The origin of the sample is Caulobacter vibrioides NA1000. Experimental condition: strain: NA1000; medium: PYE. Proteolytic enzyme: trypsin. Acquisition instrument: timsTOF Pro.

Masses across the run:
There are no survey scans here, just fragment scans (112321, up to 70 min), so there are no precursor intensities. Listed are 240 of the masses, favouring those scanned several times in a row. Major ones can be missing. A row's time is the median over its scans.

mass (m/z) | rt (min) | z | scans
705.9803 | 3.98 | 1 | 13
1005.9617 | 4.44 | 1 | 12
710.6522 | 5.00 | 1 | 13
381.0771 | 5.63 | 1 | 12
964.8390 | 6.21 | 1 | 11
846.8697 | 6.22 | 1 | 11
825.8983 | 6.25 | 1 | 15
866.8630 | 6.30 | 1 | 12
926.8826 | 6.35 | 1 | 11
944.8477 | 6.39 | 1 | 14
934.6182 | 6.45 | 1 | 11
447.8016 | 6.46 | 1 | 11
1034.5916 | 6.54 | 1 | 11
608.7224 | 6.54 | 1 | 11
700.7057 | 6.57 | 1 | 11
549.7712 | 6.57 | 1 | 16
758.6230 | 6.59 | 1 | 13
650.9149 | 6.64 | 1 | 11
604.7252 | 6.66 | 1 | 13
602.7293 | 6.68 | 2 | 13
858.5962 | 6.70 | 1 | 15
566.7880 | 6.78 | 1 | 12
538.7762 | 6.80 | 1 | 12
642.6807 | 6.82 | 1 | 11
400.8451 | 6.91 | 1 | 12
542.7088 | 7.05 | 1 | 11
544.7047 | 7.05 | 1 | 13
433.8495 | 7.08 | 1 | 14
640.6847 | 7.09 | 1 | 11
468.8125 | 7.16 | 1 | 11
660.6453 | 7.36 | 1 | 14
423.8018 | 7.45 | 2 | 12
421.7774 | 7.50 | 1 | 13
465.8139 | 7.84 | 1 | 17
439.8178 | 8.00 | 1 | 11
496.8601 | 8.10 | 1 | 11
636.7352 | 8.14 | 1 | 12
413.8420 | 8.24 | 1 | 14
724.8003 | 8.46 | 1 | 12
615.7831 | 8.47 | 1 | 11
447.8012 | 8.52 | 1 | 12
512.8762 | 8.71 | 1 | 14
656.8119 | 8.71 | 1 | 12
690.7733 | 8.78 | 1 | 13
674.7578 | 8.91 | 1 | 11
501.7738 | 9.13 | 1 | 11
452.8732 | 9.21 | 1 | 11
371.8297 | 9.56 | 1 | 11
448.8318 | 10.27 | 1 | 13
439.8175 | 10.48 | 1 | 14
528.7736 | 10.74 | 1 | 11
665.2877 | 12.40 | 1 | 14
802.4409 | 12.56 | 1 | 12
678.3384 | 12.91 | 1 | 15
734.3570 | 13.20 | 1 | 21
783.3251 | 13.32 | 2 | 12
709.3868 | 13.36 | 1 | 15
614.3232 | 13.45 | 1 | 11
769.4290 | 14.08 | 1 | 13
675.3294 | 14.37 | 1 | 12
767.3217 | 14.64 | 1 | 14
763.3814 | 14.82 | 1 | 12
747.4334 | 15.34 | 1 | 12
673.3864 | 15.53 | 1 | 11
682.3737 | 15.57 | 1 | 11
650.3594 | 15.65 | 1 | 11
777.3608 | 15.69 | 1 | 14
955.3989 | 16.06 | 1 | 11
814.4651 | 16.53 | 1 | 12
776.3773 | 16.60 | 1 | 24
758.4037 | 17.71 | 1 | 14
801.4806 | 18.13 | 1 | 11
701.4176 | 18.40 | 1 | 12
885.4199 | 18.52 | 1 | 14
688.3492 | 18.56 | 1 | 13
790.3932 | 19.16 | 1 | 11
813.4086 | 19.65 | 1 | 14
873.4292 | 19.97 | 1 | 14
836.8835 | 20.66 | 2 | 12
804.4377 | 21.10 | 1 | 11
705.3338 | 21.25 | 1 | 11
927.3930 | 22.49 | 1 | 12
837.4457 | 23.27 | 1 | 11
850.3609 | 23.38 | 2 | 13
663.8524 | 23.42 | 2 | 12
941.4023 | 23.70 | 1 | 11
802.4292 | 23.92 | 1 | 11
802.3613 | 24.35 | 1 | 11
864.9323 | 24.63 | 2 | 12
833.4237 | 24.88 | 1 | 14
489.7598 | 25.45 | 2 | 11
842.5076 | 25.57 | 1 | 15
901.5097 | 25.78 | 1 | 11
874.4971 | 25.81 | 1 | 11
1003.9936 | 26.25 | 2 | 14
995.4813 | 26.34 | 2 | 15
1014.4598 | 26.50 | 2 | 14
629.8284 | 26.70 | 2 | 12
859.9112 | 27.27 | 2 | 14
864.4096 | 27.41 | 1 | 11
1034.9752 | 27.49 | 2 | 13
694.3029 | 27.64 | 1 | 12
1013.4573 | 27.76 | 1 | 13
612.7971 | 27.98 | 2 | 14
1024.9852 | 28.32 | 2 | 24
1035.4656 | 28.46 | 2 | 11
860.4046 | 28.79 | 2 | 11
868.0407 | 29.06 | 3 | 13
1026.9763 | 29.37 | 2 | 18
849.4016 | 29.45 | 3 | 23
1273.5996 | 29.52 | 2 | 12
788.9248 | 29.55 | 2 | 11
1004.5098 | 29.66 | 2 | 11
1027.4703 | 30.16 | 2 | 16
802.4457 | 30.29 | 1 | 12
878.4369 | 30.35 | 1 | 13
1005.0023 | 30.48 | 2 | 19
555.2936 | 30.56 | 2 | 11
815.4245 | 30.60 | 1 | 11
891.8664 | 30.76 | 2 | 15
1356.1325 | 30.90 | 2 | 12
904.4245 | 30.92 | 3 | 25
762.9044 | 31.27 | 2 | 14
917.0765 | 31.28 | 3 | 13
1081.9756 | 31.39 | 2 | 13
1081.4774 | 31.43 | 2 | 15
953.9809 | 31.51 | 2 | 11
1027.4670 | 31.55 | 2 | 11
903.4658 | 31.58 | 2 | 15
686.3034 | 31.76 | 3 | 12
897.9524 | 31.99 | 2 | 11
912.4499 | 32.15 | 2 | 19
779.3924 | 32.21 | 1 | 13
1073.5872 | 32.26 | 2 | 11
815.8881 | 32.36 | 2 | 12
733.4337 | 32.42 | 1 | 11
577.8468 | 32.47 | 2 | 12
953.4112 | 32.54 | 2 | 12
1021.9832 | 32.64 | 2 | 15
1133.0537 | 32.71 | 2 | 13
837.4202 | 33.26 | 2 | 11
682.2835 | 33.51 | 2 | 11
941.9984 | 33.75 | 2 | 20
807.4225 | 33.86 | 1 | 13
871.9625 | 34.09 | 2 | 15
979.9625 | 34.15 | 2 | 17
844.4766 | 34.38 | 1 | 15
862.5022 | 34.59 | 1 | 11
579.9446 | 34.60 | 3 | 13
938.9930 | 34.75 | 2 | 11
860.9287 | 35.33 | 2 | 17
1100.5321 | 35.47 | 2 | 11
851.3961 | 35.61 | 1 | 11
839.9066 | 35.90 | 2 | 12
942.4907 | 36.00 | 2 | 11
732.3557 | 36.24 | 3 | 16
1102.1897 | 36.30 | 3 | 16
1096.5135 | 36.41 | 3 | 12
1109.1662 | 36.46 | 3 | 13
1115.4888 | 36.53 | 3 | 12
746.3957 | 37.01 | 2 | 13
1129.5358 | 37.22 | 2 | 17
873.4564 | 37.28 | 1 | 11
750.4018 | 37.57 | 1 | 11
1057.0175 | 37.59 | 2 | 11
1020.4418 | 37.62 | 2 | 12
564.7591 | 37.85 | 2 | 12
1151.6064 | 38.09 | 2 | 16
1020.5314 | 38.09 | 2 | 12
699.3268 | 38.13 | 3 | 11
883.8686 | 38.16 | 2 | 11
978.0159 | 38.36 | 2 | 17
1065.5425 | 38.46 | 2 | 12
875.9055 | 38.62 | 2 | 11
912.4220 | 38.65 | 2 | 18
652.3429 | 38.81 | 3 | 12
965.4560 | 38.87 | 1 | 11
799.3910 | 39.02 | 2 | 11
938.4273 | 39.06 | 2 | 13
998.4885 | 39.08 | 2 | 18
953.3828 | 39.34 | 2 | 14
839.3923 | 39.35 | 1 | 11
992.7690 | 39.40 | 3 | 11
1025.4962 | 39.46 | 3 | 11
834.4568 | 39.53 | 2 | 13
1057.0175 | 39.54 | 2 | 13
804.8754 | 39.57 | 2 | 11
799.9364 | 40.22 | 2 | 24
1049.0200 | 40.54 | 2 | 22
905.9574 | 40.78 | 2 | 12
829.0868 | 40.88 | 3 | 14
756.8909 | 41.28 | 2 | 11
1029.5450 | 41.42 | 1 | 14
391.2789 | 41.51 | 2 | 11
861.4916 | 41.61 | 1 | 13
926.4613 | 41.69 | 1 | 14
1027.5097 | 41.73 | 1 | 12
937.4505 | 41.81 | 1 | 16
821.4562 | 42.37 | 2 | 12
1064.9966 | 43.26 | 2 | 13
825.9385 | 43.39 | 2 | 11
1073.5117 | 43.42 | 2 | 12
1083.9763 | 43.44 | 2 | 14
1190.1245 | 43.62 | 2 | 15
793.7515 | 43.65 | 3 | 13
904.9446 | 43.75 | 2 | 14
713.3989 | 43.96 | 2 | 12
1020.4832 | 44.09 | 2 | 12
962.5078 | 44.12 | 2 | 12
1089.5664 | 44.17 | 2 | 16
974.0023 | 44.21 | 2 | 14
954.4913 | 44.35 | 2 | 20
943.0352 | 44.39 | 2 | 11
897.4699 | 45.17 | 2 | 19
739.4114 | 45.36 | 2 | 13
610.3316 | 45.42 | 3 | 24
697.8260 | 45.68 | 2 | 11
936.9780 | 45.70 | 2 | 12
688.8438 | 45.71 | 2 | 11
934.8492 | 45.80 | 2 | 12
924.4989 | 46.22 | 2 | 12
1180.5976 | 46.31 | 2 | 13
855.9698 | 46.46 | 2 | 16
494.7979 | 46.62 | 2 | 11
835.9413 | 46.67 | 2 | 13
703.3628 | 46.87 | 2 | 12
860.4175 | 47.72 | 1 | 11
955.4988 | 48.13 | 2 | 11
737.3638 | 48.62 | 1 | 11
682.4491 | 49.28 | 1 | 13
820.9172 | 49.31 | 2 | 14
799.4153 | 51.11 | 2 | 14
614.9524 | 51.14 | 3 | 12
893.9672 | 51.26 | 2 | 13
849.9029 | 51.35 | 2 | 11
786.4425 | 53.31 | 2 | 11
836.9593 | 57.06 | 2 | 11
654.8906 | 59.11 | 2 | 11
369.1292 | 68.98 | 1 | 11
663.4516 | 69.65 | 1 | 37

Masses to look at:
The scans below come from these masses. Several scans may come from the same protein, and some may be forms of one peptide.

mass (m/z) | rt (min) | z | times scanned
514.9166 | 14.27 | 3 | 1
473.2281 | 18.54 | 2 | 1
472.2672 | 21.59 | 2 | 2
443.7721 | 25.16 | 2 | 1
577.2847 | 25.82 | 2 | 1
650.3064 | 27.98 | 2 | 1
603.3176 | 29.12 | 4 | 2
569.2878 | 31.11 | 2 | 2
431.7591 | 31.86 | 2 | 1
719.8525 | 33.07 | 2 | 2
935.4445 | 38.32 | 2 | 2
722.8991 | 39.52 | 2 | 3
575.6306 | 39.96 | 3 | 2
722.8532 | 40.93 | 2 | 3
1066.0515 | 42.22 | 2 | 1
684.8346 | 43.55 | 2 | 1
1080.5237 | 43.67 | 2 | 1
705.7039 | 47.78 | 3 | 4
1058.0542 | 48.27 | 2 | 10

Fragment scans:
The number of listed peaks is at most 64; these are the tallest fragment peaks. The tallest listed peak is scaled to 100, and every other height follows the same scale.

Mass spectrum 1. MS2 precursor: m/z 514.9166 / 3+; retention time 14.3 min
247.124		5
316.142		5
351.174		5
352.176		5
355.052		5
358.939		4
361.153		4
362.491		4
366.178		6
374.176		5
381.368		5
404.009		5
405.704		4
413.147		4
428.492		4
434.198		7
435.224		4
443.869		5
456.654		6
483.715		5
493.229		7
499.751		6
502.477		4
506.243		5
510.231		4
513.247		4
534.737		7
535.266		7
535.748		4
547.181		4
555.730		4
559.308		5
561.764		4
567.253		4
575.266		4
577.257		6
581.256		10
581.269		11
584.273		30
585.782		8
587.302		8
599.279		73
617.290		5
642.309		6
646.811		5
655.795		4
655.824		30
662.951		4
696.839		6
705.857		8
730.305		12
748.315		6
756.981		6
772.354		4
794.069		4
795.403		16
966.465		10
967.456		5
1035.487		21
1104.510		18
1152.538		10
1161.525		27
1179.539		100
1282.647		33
Best hit: VNHVHHAGNSSGIVD, probability 75%; none of these, probability 25%
Source protein: 3-ketoacyl-CoA thiolase (CCNA_00075, A0A0H3C565), if the peptide is right
Matched peaks:
mz,ion
351.174,b3
559.308,a5
561.764,b11-H2O 2+
587.302,b5
599.279,b12 2+
646.811,b13-H2O 2+
655.824,b13 2+
696.839,b14-NH3 2+
795.403,b7
966.465,b9
1035.487,b10-H2O
1179.539,b12-H2O

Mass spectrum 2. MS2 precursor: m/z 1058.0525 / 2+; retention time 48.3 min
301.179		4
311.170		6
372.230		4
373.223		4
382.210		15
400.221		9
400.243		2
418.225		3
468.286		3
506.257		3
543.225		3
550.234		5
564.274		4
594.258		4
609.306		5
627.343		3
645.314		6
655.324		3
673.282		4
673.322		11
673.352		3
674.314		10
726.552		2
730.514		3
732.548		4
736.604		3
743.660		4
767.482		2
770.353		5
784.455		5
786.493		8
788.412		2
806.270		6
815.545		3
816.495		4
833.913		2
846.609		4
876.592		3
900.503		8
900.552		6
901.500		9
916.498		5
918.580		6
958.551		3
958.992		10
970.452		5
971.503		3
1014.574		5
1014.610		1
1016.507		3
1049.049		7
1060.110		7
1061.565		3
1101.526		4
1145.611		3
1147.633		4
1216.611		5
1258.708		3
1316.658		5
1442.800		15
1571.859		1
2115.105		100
Best hit: GAASIGSEPSIMLTGPALVSEK, probability 90%
Source protein: 3-ketoacyl-CoA thiolase (CCNA_00075, A0A0H3C565)
Matched peaks:
mz,ion
382.210,b5-H2O
400.221,b5
673.322,b8
770.353,b9
901.500,y9
1014.574,y10
1049.049,parent-H2O 2+
1101.526,b12
1145.611,y11
1258.708,y12
1442.800,y14
1571.859,y15
2115.105,parent

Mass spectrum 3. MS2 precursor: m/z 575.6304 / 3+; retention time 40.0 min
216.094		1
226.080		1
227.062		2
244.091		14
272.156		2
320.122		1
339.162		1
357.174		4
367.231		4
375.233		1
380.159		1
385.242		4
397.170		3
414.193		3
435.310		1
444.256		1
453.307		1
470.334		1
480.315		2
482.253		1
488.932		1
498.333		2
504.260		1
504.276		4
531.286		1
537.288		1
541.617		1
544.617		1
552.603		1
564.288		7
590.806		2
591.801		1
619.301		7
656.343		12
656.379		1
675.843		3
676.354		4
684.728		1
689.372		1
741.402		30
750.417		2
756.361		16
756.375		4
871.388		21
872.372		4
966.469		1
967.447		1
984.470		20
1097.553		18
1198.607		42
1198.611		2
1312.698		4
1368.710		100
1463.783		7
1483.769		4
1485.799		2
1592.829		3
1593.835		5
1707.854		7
Best hit: DQLGLTLLDHDETVR, probability 99%
Source protein: 3-ketoacyl-CoA thiolase (CCNA_00075, A0A0H3C565)
Matched peaks:
mz,ion
216.094,a2
226.080,b2-H2O
227.062,b2-NH3
244.091,b2
339.162,b3-H2O
357.174,b3
375.233,y3
385.242,int LGLT
397.170,b4-NH3
414.193,b4
504.276,y4
537.288,y14 3+
590.806,y10-H2O 2+
619.301,y5
656.343,y11 2+
741.402,b7
756.361,y6
871.388,y7
966.469,y8-H2O
967.447,y8-NH3
984.470,y8
1097.553,y9
1198.607,y10
1368.710,y12
1463.783,y13-H2O
1592.829,y14-NH3
1593.835,y14-NH3 13C

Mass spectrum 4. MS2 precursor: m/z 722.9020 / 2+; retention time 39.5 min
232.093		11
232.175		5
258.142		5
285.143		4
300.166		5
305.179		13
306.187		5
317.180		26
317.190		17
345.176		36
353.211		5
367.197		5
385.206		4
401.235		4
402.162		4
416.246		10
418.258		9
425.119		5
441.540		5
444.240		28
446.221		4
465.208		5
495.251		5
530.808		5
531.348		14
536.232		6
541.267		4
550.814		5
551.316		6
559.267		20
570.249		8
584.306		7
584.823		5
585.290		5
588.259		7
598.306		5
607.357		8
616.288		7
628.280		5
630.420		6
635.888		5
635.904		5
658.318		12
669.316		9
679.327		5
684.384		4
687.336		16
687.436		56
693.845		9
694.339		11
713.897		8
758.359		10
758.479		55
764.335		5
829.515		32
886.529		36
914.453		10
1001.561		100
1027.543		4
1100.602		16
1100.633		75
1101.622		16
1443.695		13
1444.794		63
Best hit: SSGIVDGAAGVLIGTK, probability 99%
Source protein: 3-ketoacyl-CoA thiolase (CCNA_00075, A0A0H3C565)
Matched peaks:
mz,ion
232.093,b3
258.142,int SGI
305.179,y3
317.180,a4
345.176,b4
385.206,int GIVD
401.235,y4-NH3
416.246,a5
418.258,y4
444.240,b5
531.348,y5
541.267,b6-H2O
550.814,y12 2+
551.316,y12 2+ 13C
559.267,b6
607.357,y13 2+
616.288,b7
630.420,y6
669.316,b8-H2O
687.336,b8
687.436,y7
713.897,parent-H2O 2+
758.359,b9
758.479,y8
829.515,y9
886.529,y10
914.453,b11
1001.561,y11
1027.543,b12
1100.633,y12
1444.794,parent

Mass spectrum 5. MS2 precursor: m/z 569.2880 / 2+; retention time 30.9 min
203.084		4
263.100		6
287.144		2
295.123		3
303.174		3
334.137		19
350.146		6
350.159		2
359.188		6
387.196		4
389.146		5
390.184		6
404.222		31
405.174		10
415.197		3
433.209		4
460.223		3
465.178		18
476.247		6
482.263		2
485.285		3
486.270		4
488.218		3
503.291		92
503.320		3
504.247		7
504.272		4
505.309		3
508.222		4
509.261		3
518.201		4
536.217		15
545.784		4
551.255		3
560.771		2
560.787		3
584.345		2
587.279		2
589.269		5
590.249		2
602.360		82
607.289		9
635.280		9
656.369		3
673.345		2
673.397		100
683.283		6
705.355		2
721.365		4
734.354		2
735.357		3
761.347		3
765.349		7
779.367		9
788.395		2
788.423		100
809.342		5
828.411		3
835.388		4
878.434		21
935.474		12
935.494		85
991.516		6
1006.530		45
Best hit: MAFDAVVTQR, probability 99%
Source protein: 3-ketoacyl-CoA thiolase (CCNA_00075, A0A0H3C565)
Matched peaks:
mz,ion
203.084,b2
263.100,int FD
303.174,y2
334.137,int AFD
350.159,b3
387.196,y3-NH3
404.222,y3
405.174,int AFDA
433.209,int FDAV
465.178,b4
485.285,y4-H2O
486.270,y4-NH3
503.291,y4
508.222,a5
518.201,b5-H2O
536.217,b5
560.771,parent-NH3 2+
584.345,y5-H2O
602.360,y5
607.289,a6
635.280,b6
656.369,y6-NH3
673.397,y6
734.354,b7
788.423,y7
835.388,b8
935.494,y8
1006.530,y9

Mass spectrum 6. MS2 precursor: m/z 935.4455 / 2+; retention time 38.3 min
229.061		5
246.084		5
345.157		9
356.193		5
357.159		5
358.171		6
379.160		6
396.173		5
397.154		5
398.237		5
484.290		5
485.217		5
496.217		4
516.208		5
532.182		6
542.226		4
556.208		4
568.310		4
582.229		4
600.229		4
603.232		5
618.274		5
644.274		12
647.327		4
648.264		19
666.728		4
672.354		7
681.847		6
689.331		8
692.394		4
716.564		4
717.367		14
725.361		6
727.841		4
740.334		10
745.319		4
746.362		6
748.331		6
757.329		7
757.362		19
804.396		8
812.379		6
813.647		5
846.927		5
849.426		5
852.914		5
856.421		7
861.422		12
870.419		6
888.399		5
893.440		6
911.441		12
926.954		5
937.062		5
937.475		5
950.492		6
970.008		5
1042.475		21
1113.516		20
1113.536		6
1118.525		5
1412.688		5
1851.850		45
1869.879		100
Best hit: MNVNGGAIAMGHPLGATGAM, probability 90%
Source protein: 3-ketoacyl-CoA thiolase (CCNA_00075, A0A0H3C565)
Matched peaks:
mz,ion
229.061,b2-NH3
345.157,b3
379.160,y4
556.208,b6-NH3
644.274,b7
717.367,y8
740.334,b8-NH3
746.362,b16 2+
757.362,b8
804.396,y18-NH3 2+
893.440,y10-H2O
911.441,y10
1042.475,y11
1113.516,y12
1869.879,parent

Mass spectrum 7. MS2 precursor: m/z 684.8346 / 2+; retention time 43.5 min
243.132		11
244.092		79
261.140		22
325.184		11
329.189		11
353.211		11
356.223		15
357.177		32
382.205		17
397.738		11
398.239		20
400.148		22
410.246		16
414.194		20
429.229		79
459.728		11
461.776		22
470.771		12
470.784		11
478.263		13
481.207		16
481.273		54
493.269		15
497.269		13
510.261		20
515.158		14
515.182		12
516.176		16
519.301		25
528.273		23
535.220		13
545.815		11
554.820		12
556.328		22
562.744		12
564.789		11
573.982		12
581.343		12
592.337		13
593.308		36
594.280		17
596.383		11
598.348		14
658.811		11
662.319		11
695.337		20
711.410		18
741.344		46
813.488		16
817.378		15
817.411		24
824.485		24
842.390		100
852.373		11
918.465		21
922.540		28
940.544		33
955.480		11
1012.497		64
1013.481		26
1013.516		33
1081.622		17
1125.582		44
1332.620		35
Against scan 3, the neutral mass is about 356.21 Da lighter. The peaks in common include that scan's b2 and b3. Moved by the same mass: that scan's y6 to 400.148 (y3 here), y9 to 741.344 (y6 here), y10 to 842.390 (y7 here), y12 to 1012.497 (y9 here).
Best hit: DQLGLTLLDHDE, probability 99%
Source protein: 3-ketoacyl-CoA thiolase (CCNA_00075, A0A0H3C565)
Matched peaks:
mz,ion
244.092,b2
357.177,b3
400.148,y3
481.207,int LDHD
510.261,b5-NH3
741.344,y6
842.390,y7
955.480,y8
1012.497,y9
1125.582,y10

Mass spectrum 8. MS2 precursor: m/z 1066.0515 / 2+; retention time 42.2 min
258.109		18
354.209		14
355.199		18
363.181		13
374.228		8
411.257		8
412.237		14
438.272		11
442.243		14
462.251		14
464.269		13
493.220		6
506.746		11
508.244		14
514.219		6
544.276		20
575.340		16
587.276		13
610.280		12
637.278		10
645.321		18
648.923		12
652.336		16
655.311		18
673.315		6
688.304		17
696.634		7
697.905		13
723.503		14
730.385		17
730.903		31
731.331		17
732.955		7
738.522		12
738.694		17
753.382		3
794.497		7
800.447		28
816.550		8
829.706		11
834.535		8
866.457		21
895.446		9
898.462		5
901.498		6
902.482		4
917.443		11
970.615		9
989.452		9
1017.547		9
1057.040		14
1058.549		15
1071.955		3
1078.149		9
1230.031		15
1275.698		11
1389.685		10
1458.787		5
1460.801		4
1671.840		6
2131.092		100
Relative to scan 2, this peptide measures about 16.00 Da heavier. Recurring here: scan 2's b8 and y9. Moved by the same mass: scan 2's y14 to 1458.787.
Best hit: GAASIGSEPSIM[+15.9949]LTGPALVSEK, probability 90%
Source protein: 3-ketoacyl-CoA thiolase (CCNA_00075, A0A0H3C565)
Matched peaks:
mz,ion
363.181,y3
462.251,y4
544.276,b7
575.340,y5
645.321,a8
655.311,b8-H2O
673.315,b8
800.447,y8
866.457,y17 2+
901.498,y9
1057.040,parent-H2O 2+
1458.787,y14
2131.092,parent

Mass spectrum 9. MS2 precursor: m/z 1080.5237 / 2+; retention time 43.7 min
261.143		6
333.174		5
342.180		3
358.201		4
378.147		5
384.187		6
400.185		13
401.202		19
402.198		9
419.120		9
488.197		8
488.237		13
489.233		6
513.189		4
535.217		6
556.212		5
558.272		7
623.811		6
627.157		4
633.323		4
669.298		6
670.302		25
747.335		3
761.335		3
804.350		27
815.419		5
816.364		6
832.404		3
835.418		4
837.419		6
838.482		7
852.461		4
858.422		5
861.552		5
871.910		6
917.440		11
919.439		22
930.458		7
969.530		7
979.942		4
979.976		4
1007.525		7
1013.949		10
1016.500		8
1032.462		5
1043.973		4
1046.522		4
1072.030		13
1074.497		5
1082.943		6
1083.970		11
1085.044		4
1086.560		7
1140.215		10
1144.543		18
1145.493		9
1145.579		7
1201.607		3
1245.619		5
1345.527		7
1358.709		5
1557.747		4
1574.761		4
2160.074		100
Best hit: NGLDTSKVDDVVLGC[+57.0215]VSPVGE, probability 90%
Source protein: 3-ketoacyl-CoA thiolase (CCNA_00075, A0A0H3C565)
Matched peaks:
mz,ion
400.185,b4
401.202,y4
488.237,y5
747.335,y7
804.350,y8
815.419,b8
871.910,b17-NH3 2+
917.440,y9
930.458,b9
1016.500,y10
1072.030,parent-NH3 2+
1144.543,b11

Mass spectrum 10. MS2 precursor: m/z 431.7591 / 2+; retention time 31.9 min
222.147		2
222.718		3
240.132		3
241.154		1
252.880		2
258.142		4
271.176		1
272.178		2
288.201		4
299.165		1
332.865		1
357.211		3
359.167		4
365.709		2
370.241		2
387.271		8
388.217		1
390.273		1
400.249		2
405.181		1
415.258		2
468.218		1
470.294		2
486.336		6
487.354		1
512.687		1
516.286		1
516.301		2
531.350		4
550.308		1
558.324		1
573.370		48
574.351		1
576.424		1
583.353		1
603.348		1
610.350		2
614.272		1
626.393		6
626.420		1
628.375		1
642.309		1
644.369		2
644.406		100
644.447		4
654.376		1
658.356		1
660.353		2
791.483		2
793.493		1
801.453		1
Best hit: AFASVVLR, probability 99%
Source protein: 3-ketoacyl-CoA thiolase (CCNA_00075, A0A0H3C565)
Matched peaks:
mz,ion
240.132,int ASV-H2O
258.142,int ASV
271.176,y2-NH3
288.201,y2
357.211,int ASVV
359.167,b4-H2O
370.241,y3-NH3
387.271,y3
486.336,y4
573.370,y5
626.393,y6-H2O
644.406,y6
791.483,y7

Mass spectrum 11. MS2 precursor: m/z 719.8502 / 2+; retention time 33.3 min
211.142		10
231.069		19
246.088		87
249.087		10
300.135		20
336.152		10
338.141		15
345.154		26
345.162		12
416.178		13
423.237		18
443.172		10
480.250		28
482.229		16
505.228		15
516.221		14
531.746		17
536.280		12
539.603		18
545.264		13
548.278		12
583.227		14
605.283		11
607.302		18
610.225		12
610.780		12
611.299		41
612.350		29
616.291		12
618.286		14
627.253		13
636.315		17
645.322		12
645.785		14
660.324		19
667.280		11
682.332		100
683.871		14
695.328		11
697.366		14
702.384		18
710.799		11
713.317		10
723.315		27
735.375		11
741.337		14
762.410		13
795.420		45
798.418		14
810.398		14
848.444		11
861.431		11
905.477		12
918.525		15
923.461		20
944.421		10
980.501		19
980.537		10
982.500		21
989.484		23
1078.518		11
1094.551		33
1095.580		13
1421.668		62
Against scan 6, this peptide measures about 431.19 Da lighter. The peaks in common include scan 6's b3. Shifted by that mass: scan 6's y10 to 480.250 (y5 here), y12 to 682.332 (y7 here).
Best hit: MNVNGGAIAMGHPLG, probability 99%
Source protein: 3-ketoacyl-CoA thiolase (CCNA_00075, A0A0H3C565)
Matched peaks:
mz,ion
246.088,b2
345.162,b3
423.237,y4
480.250,y5
516.221,b5
611.299,y6
627.253,b7-NH3
682.332,y7
795.420,y8
810.398,b9-H2O
923.461,y10
980.501,y11
1094.551,y12

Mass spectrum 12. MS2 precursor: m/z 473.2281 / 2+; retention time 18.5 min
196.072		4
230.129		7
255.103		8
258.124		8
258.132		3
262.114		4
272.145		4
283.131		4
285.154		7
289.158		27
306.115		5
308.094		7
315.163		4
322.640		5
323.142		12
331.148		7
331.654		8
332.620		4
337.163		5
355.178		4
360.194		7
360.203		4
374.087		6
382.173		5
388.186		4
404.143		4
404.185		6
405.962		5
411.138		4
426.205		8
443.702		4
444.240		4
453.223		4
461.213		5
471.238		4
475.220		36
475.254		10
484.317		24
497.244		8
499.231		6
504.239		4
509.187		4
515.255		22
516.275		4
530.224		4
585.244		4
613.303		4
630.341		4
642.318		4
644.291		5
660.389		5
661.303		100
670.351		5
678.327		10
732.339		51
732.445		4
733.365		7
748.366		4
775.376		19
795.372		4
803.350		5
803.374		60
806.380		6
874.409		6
Best hit: AAAAWADNR, probability 99%
Source protein: 3-ketoacyl-CoA thiolase (CCNA_00075, A0A0H3C565)
Matched peaks:
mz,ion
230.129,int AW-CO
258.124,int AW
285.154,b4
289.158,y2
322.640,y5-NH3 2+
404.185,y3
453.223,b5-H2O
471.238,b5
475.220,y4
661.303,y5
732.339,y6
803.374,y7
874.409,y8

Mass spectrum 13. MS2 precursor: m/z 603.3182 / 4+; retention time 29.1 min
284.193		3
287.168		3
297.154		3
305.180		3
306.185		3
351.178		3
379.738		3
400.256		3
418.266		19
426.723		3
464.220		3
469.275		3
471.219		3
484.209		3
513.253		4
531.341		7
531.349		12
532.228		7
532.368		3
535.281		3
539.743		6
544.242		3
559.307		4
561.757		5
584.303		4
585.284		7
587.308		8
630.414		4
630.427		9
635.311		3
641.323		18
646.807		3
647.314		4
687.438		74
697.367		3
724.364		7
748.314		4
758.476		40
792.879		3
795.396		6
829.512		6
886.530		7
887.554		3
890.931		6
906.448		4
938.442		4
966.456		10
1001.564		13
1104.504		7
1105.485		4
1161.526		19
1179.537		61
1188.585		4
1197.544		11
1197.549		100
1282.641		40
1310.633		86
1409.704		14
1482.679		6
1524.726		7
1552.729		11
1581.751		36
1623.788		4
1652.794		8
Against scan 4, this peptide measures about 965.45 Da heavier. Shared peaks include that scan's y4, y5, y6, y7, y8, y9, y10 and y11. Shifted by that mass: that scan's b3 to 1197.549 (b12 here), b4 to 1310.633 (b13 here), b5 to 1409.704 (b14 here), b6 to 1524.726 (b15 here), b7 to 1581.751 (b16 here).
Best hit: VNHVHHAGNSSGIVDGAAGVLIGTK, probability 99%
Source protein: 3-ketoacyl-CoA thiolase (CCNA_00075, A0A0H3C565)
Matched peaks:
mz,ion
287.168,y3-H2O
305.180,y3
351.178,b3
379.738,y8 2+
400.256,y4-H2O
418.266,y4
531.349,y5
559.307,a5
561.757,b11-H2O 2+
587.308,b5
630.414,y6
646.807,b13-H2O 2+
647.314,b13-NH3 2+
687.438,y7
724.364,b6
758.476,y8
795.396,b7
829.512,y9
886.530,y10
890.931,b19 2+
966.456,b9
1001.564,y11
1179.537,b12-H2O
1197.549,b12
1282.641,a13
1310.633,b13
1409.704,b14
1524.726,b15
1581.751,b16
1652.794,b17

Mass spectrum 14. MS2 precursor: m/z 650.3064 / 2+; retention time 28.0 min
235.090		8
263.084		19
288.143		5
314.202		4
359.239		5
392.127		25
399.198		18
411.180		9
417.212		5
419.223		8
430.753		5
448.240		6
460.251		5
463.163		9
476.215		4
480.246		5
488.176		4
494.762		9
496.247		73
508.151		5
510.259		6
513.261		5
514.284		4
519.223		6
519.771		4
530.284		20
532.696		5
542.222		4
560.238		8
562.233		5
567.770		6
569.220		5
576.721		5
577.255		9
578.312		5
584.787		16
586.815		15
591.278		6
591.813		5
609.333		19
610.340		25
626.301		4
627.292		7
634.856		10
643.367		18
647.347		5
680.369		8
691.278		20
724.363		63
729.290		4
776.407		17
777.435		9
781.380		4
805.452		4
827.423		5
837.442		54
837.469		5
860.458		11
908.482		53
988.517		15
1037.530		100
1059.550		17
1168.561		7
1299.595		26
Best hit: MMQ[+0.9840]ALDIPHDK, probability 99%
Source protein: 3-ketoacyl-CoA thiolase (CCNA_00075, A0A0H3C565)
Matched peaks:
mz,ion
235.090,a2
263.084,b2
392.127,b3
399.198,y3
419.223,y7 2+
463.163,b4
496.247,y4
510.259,y9-H2O 2+
577.255,b10 2+
584.787,y10 2+
609.333,y5
691.278,b6
724.363,y6
837.442,y7
908.482,y8
1037.530,y9
1168.561,y10
1299.595,parent

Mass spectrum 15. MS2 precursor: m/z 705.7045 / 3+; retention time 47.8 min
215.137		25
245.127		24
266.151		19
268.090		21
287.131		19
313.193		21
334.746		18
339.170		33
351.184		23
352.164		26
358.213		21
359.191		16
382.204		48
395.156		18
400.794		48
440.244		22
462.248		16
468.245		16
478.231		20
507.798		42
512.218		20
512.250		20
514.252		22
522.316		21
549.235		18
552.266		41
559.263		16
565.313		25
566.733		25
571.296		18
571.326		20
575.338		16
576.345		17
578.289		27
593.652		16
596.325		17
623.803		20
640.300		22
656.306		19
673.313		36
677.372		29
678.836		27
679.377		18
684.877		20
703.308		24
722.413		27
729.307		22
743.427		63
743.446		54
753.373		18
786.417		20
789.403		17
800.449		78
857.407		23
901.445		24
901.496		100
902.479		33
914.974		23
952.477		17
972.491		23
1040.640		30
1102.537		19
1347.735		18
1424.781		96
Against scan 8, this peptide measures about 16.00 Da lighter. Shared peaks include scan 8's b8, y4, y5, y8 and y9.
Best hit: GAASIGSEPSIMLTGPALVSEK, probability 90%
Source protein: 3-ketoacyl-CoA thiolase (CCNA_00075, A0A0H3C565)
Matched peaks:
mz,ion
287.131,b4
358.213,int IML
382.204,b5-H2O
462.248,y4
507.798,y10 2+
575.338,y5
673.313,b8
743.427,y7
786.417,y15 2+
800.449,y8
857.407,b10
901.496,y9
952.477,b11-H2O
1424.781,y14-H2O

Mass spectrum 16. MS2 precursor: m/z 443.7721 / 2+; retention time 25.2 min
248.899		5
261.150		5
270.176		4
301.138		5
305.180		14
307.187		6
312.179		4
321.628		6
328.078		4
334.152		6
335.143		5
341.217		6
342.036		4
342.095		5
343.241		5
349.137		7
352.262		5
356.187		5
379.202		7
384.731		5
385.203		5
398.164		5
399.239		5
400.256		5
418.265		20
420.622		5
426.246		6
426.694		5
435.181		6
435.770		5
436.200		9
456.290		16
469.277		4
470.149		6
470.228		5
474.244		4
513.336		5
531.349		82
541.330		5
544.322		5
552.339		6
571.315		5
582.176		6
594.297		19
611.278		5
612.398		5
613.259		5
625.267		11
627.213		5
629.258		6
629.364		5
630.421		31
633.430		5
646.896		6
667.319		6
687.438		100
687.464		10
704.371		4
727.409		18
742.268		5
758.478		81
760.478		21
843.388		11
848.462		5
Relative to scan 4, this peptide measures about 558.26 Da lighter. Shared peaks include scan 4's y3, y4, y5, y6, y7 and y8. Shifted by that mass: scan 4's b11 to 356.187 (b5 here), b12 to 469.277 (b6 here).
Best hit: GAAGVLIGTK, probability 99%
Source protein: 3-ketoacyl-CoA thiolase (CCNA_00075, A0A0H3C565)
Matched peaks:
mz,ion
305.180,y3
341.217,int AGVL
356.187,b5
400.256,y4-H2O
418.265,y4
469.277,b6
513.336,y5-H2O
531.349,y5
612.398,y6-H2O
630.421,y6
687.438,y7
758.478,y8

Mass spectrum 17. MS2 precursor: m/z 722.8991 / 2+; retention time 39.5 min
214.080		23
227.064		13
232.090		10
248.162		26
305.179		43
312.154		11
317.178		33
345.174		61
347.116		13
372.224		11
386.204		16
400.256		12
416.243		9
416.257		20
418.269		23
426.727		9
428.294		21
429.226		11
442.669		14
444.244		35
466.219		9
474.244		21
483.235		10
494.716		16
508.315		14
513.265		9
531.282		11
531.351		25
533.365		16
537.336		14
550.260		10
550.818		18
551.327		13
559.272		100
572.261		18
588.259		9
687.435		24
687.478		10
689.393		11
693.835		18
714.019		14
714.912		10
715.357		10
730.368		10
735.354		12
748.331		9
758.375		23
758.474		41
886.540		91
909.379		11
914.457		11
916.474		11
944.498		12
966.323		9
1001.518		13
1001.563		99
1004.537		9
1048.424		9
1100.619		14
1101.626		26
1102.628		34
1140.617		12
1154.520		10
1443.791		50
The same precursor as scan 4 and at about the same time. The peaks in common include scan 4's y4, y5, y7, y8, y10, y11, y12 and y12 2+.
Best hit: SSGIVDGAAGVLIGTK, probability 99%
Source protein: 3-ketoacyl-CoA thiolase (CCNA_00075, A0A0H3C565)
Matched peaks:
mz,ion
214.080,b3-H2O
232.090,b3
248.162,y2
305.179,y3
317.178,a4
345.174,b4
400.256,y4-H2O
418.269,y4
444.244,b5
531.351,y5
550.818,y12 2+
559.272,b6
687.435,y7
730.368,a9
758.375,b9
758.474,y8
886.540,y10
914.457,b11
1001.563,y11
1100.619,y12
1140.617,b13

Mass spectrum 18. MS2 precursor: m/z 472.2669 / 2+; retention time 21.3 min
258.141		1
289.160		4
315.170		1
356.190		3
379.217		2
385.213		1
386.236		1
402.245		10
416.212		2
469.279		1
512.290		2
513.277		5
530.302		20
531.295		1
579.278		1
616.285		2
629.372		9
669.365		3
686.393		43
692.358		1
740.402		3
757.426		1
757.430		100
Best hit: SVAGVQINR, probability 99%
Source protein: 3-ketoacyl-CoA thiolase (CCNA_00075, A0A0H3C565)
Matched peaks:
mz,ion
258.141,b3
289.160,y2
315.170,b4
356.190,int QIN
379.217,y7 2+
385.213,y3-NH3
402.245,y3
512.290,y4-H2O
513.277,y4-NH3
530.302,y4
629.372,y5
669.365,y6-NH3
686.393,y6
740.402,y7-NH3
757.430,y7

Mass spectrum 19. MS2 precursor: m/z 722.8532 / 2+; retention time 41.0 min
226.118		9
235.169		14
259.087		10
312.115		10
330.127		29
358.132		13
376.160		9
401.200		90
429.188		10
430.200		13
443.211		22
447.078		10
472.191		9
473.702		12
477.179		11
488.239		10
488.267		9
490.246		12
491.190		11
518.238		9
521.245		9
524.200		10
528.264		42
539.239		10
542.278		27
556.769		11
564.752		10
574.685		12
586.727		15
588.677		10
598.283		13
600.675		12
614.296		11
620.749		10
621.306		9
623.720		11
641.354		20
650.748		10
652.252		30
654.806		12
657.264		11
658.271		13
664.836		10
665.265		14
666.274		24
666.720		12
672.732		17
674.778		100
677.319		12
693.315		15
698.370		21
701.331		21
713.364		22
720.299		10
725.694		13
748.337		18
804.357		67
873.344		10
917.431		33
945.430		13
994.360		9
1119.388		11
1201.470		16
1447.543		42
Relative to scan 9, this peptide measures about 715.34 Da lighter. Recurring here: scan 9's y4, y5, y8 and y9.
Best hit: VDDVVLGC[+57.0215]VSPVGE, probability 90%
Source protein: 3-ketoacyl-CoA thiolase (CCNA_00075, A0A0H3C565)
Matched peaks:
mz,ion
312.115,b3-H2O
330.127,b3
401.200,y4
488.239,y5
528.264,b5
641.354,b6
698.370,b7
804.357,y8
917.431,y9

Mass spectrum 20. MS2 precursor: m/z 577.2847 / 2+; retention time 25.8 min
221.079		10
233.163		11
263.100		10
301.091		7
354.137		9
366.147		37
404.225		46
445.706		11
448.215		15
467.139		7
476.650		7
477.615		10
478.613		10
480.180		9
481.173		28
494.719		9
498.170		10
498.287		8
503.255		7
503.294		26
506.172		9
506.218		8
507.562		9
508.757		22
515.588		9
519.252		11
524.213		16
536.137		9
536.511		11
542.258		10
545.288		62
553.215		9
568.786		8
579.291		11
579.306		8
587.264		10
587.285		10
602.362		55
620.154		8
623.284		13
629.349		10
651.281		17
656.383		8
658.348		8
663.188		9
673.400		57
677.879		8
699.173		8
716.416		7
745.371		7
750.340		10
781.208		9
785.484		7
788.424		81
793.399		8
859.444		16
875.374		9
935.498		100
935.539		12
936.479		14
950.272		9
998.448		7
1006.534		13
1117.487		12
Compared with scan 5, this peptide measures about 15.99 Da heavier. The peaks in common include that scan's y3, y4, y5, y6, y7, y8 and y9. Moved by the same mass: that scan's b3 to 366.147, b4 to 481.173, b6 to 651.281, b7 to 750.340.
Best hit: M[+15.9949]AFDAVVTQR, probability 99%
Source protein: 3-ketoacyl-CoA thiolase (CCNA_00075, A0A0H3C565)
Matched peaks:
mz,ion
263.100,int FD
366.147,b3
404.225,y3
481.173,b4
503.294,y4
545.288,parent-CH4SO 2+
587.285,b6-CH4SO
602.362,y5
623.284,a6
651.281,b6
673.400,y6
750.340,b7
788.424,y7
935.498,y8
1006.534,y9

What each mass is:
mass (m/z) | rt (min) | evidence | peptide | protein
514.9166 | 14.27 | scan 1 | VNHVHHAGNSSGIVD (uncertain) | 3-ketoacyl-CoA thiolase (A0A0H3C565), if the peptide is right
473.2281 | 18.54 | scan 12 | AAAAWADNR | 3-ketoacyl-CoA thiolase (A0A0H3C565)
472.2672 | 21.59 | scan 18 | SVAGVQINR | 3-ketoacyl-CoA thiolase (A0A0H3C565)
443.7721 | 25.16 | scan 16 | GAAGVLIGTK | 3-ketoacyl-CoA thiolase (A0A0H3C565)
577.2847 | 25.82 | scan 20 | M[+15.9949]AFDAVVTQR | 3-ketoacyl-CoA thiolase (A0A0H3C565)
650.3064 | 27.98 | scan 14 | MMQ[+0.9840]ALDIPHDK | 3-ketoacyl-CoA thiolase (A0A0H3C565)
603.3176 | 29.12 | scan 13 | VNHVHHAGNSSGIVDGAAGVLIGTK | 3-ketoacyl-CoA thiolase (A0A0H3C565)
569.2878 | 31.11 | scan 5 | MAFDAVVTQR | 3-ketoacyl-CoA thiolase (A0A0H3C565)
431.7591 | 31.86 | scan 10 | AFASVVLR | 3-ketoacyl-CoA thiolase (A0A0H3C565)
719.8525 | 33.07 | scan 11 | MNVNGGAIAMGHPLG | 3-ketoacyl-CoA thiolase (A0A0H3C565)
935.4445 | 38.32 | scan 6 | MNVNGGAIAMGHPLGATGAM | 3-ketoacyl-CoA thiolase (A0A0H3C565)
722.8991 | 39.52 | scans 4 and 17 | SSGIVDGAAGVLIGTK | 3-ketoacyl-CoA thiolase (A0A0H3C565)
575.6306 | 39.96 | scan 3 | DQLGLTLLDHDETVR | 3-ketoacyl-CoA thiolase (A0A0H3C565)
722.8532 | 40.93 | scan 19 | VDDVVLGC[+57.0215]VSPVGE | 3-ketoacyl-CoA thiolase (A0A0H3C565)
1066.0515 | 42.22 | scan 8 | GAASIGSEPSIM[+15.9949]LTGPALVSEK | 3-ketoacyl-CoA thiolase (A0A0H3C565)
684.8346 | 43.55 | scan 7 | DQLGLTLLDHDE | 3-ketoacyl-CoA thiolase (A0A0H3C565)
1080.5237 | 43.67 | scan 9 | NGLDTSKVDDVVLGC[+57.0215]VSPVGE | 3-ketoacyl-CoA thiolase (A0A0H3C565)
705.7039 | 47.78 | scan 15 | GAASIGSEPSIMLTGPALVSEK | 3-ketoacyl-CoA thiolase (A0A0H3C565)
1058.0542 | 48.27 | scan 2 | GAASIGSEPSIMLTGPALVSEK | 3-ketoacyl-CoA thiolase (A0A0H3C565)

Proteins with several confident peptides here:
- Scans 2, 3, 4, 5, 6, 7, 8, 9, 10, 11, 12, 13, 14, 15, 16, 17, 18, 19 and 20: 15 peptides of 3-ketoacyl-CoA thiolase (CCNA_00075, A0A0H3C565). These scans cover residues 43-63, 81-89, 177-185, 195-209, 230-239, 246-270, 286-307 and 327-365 of its 401 residues. Scan 1 may belong here too.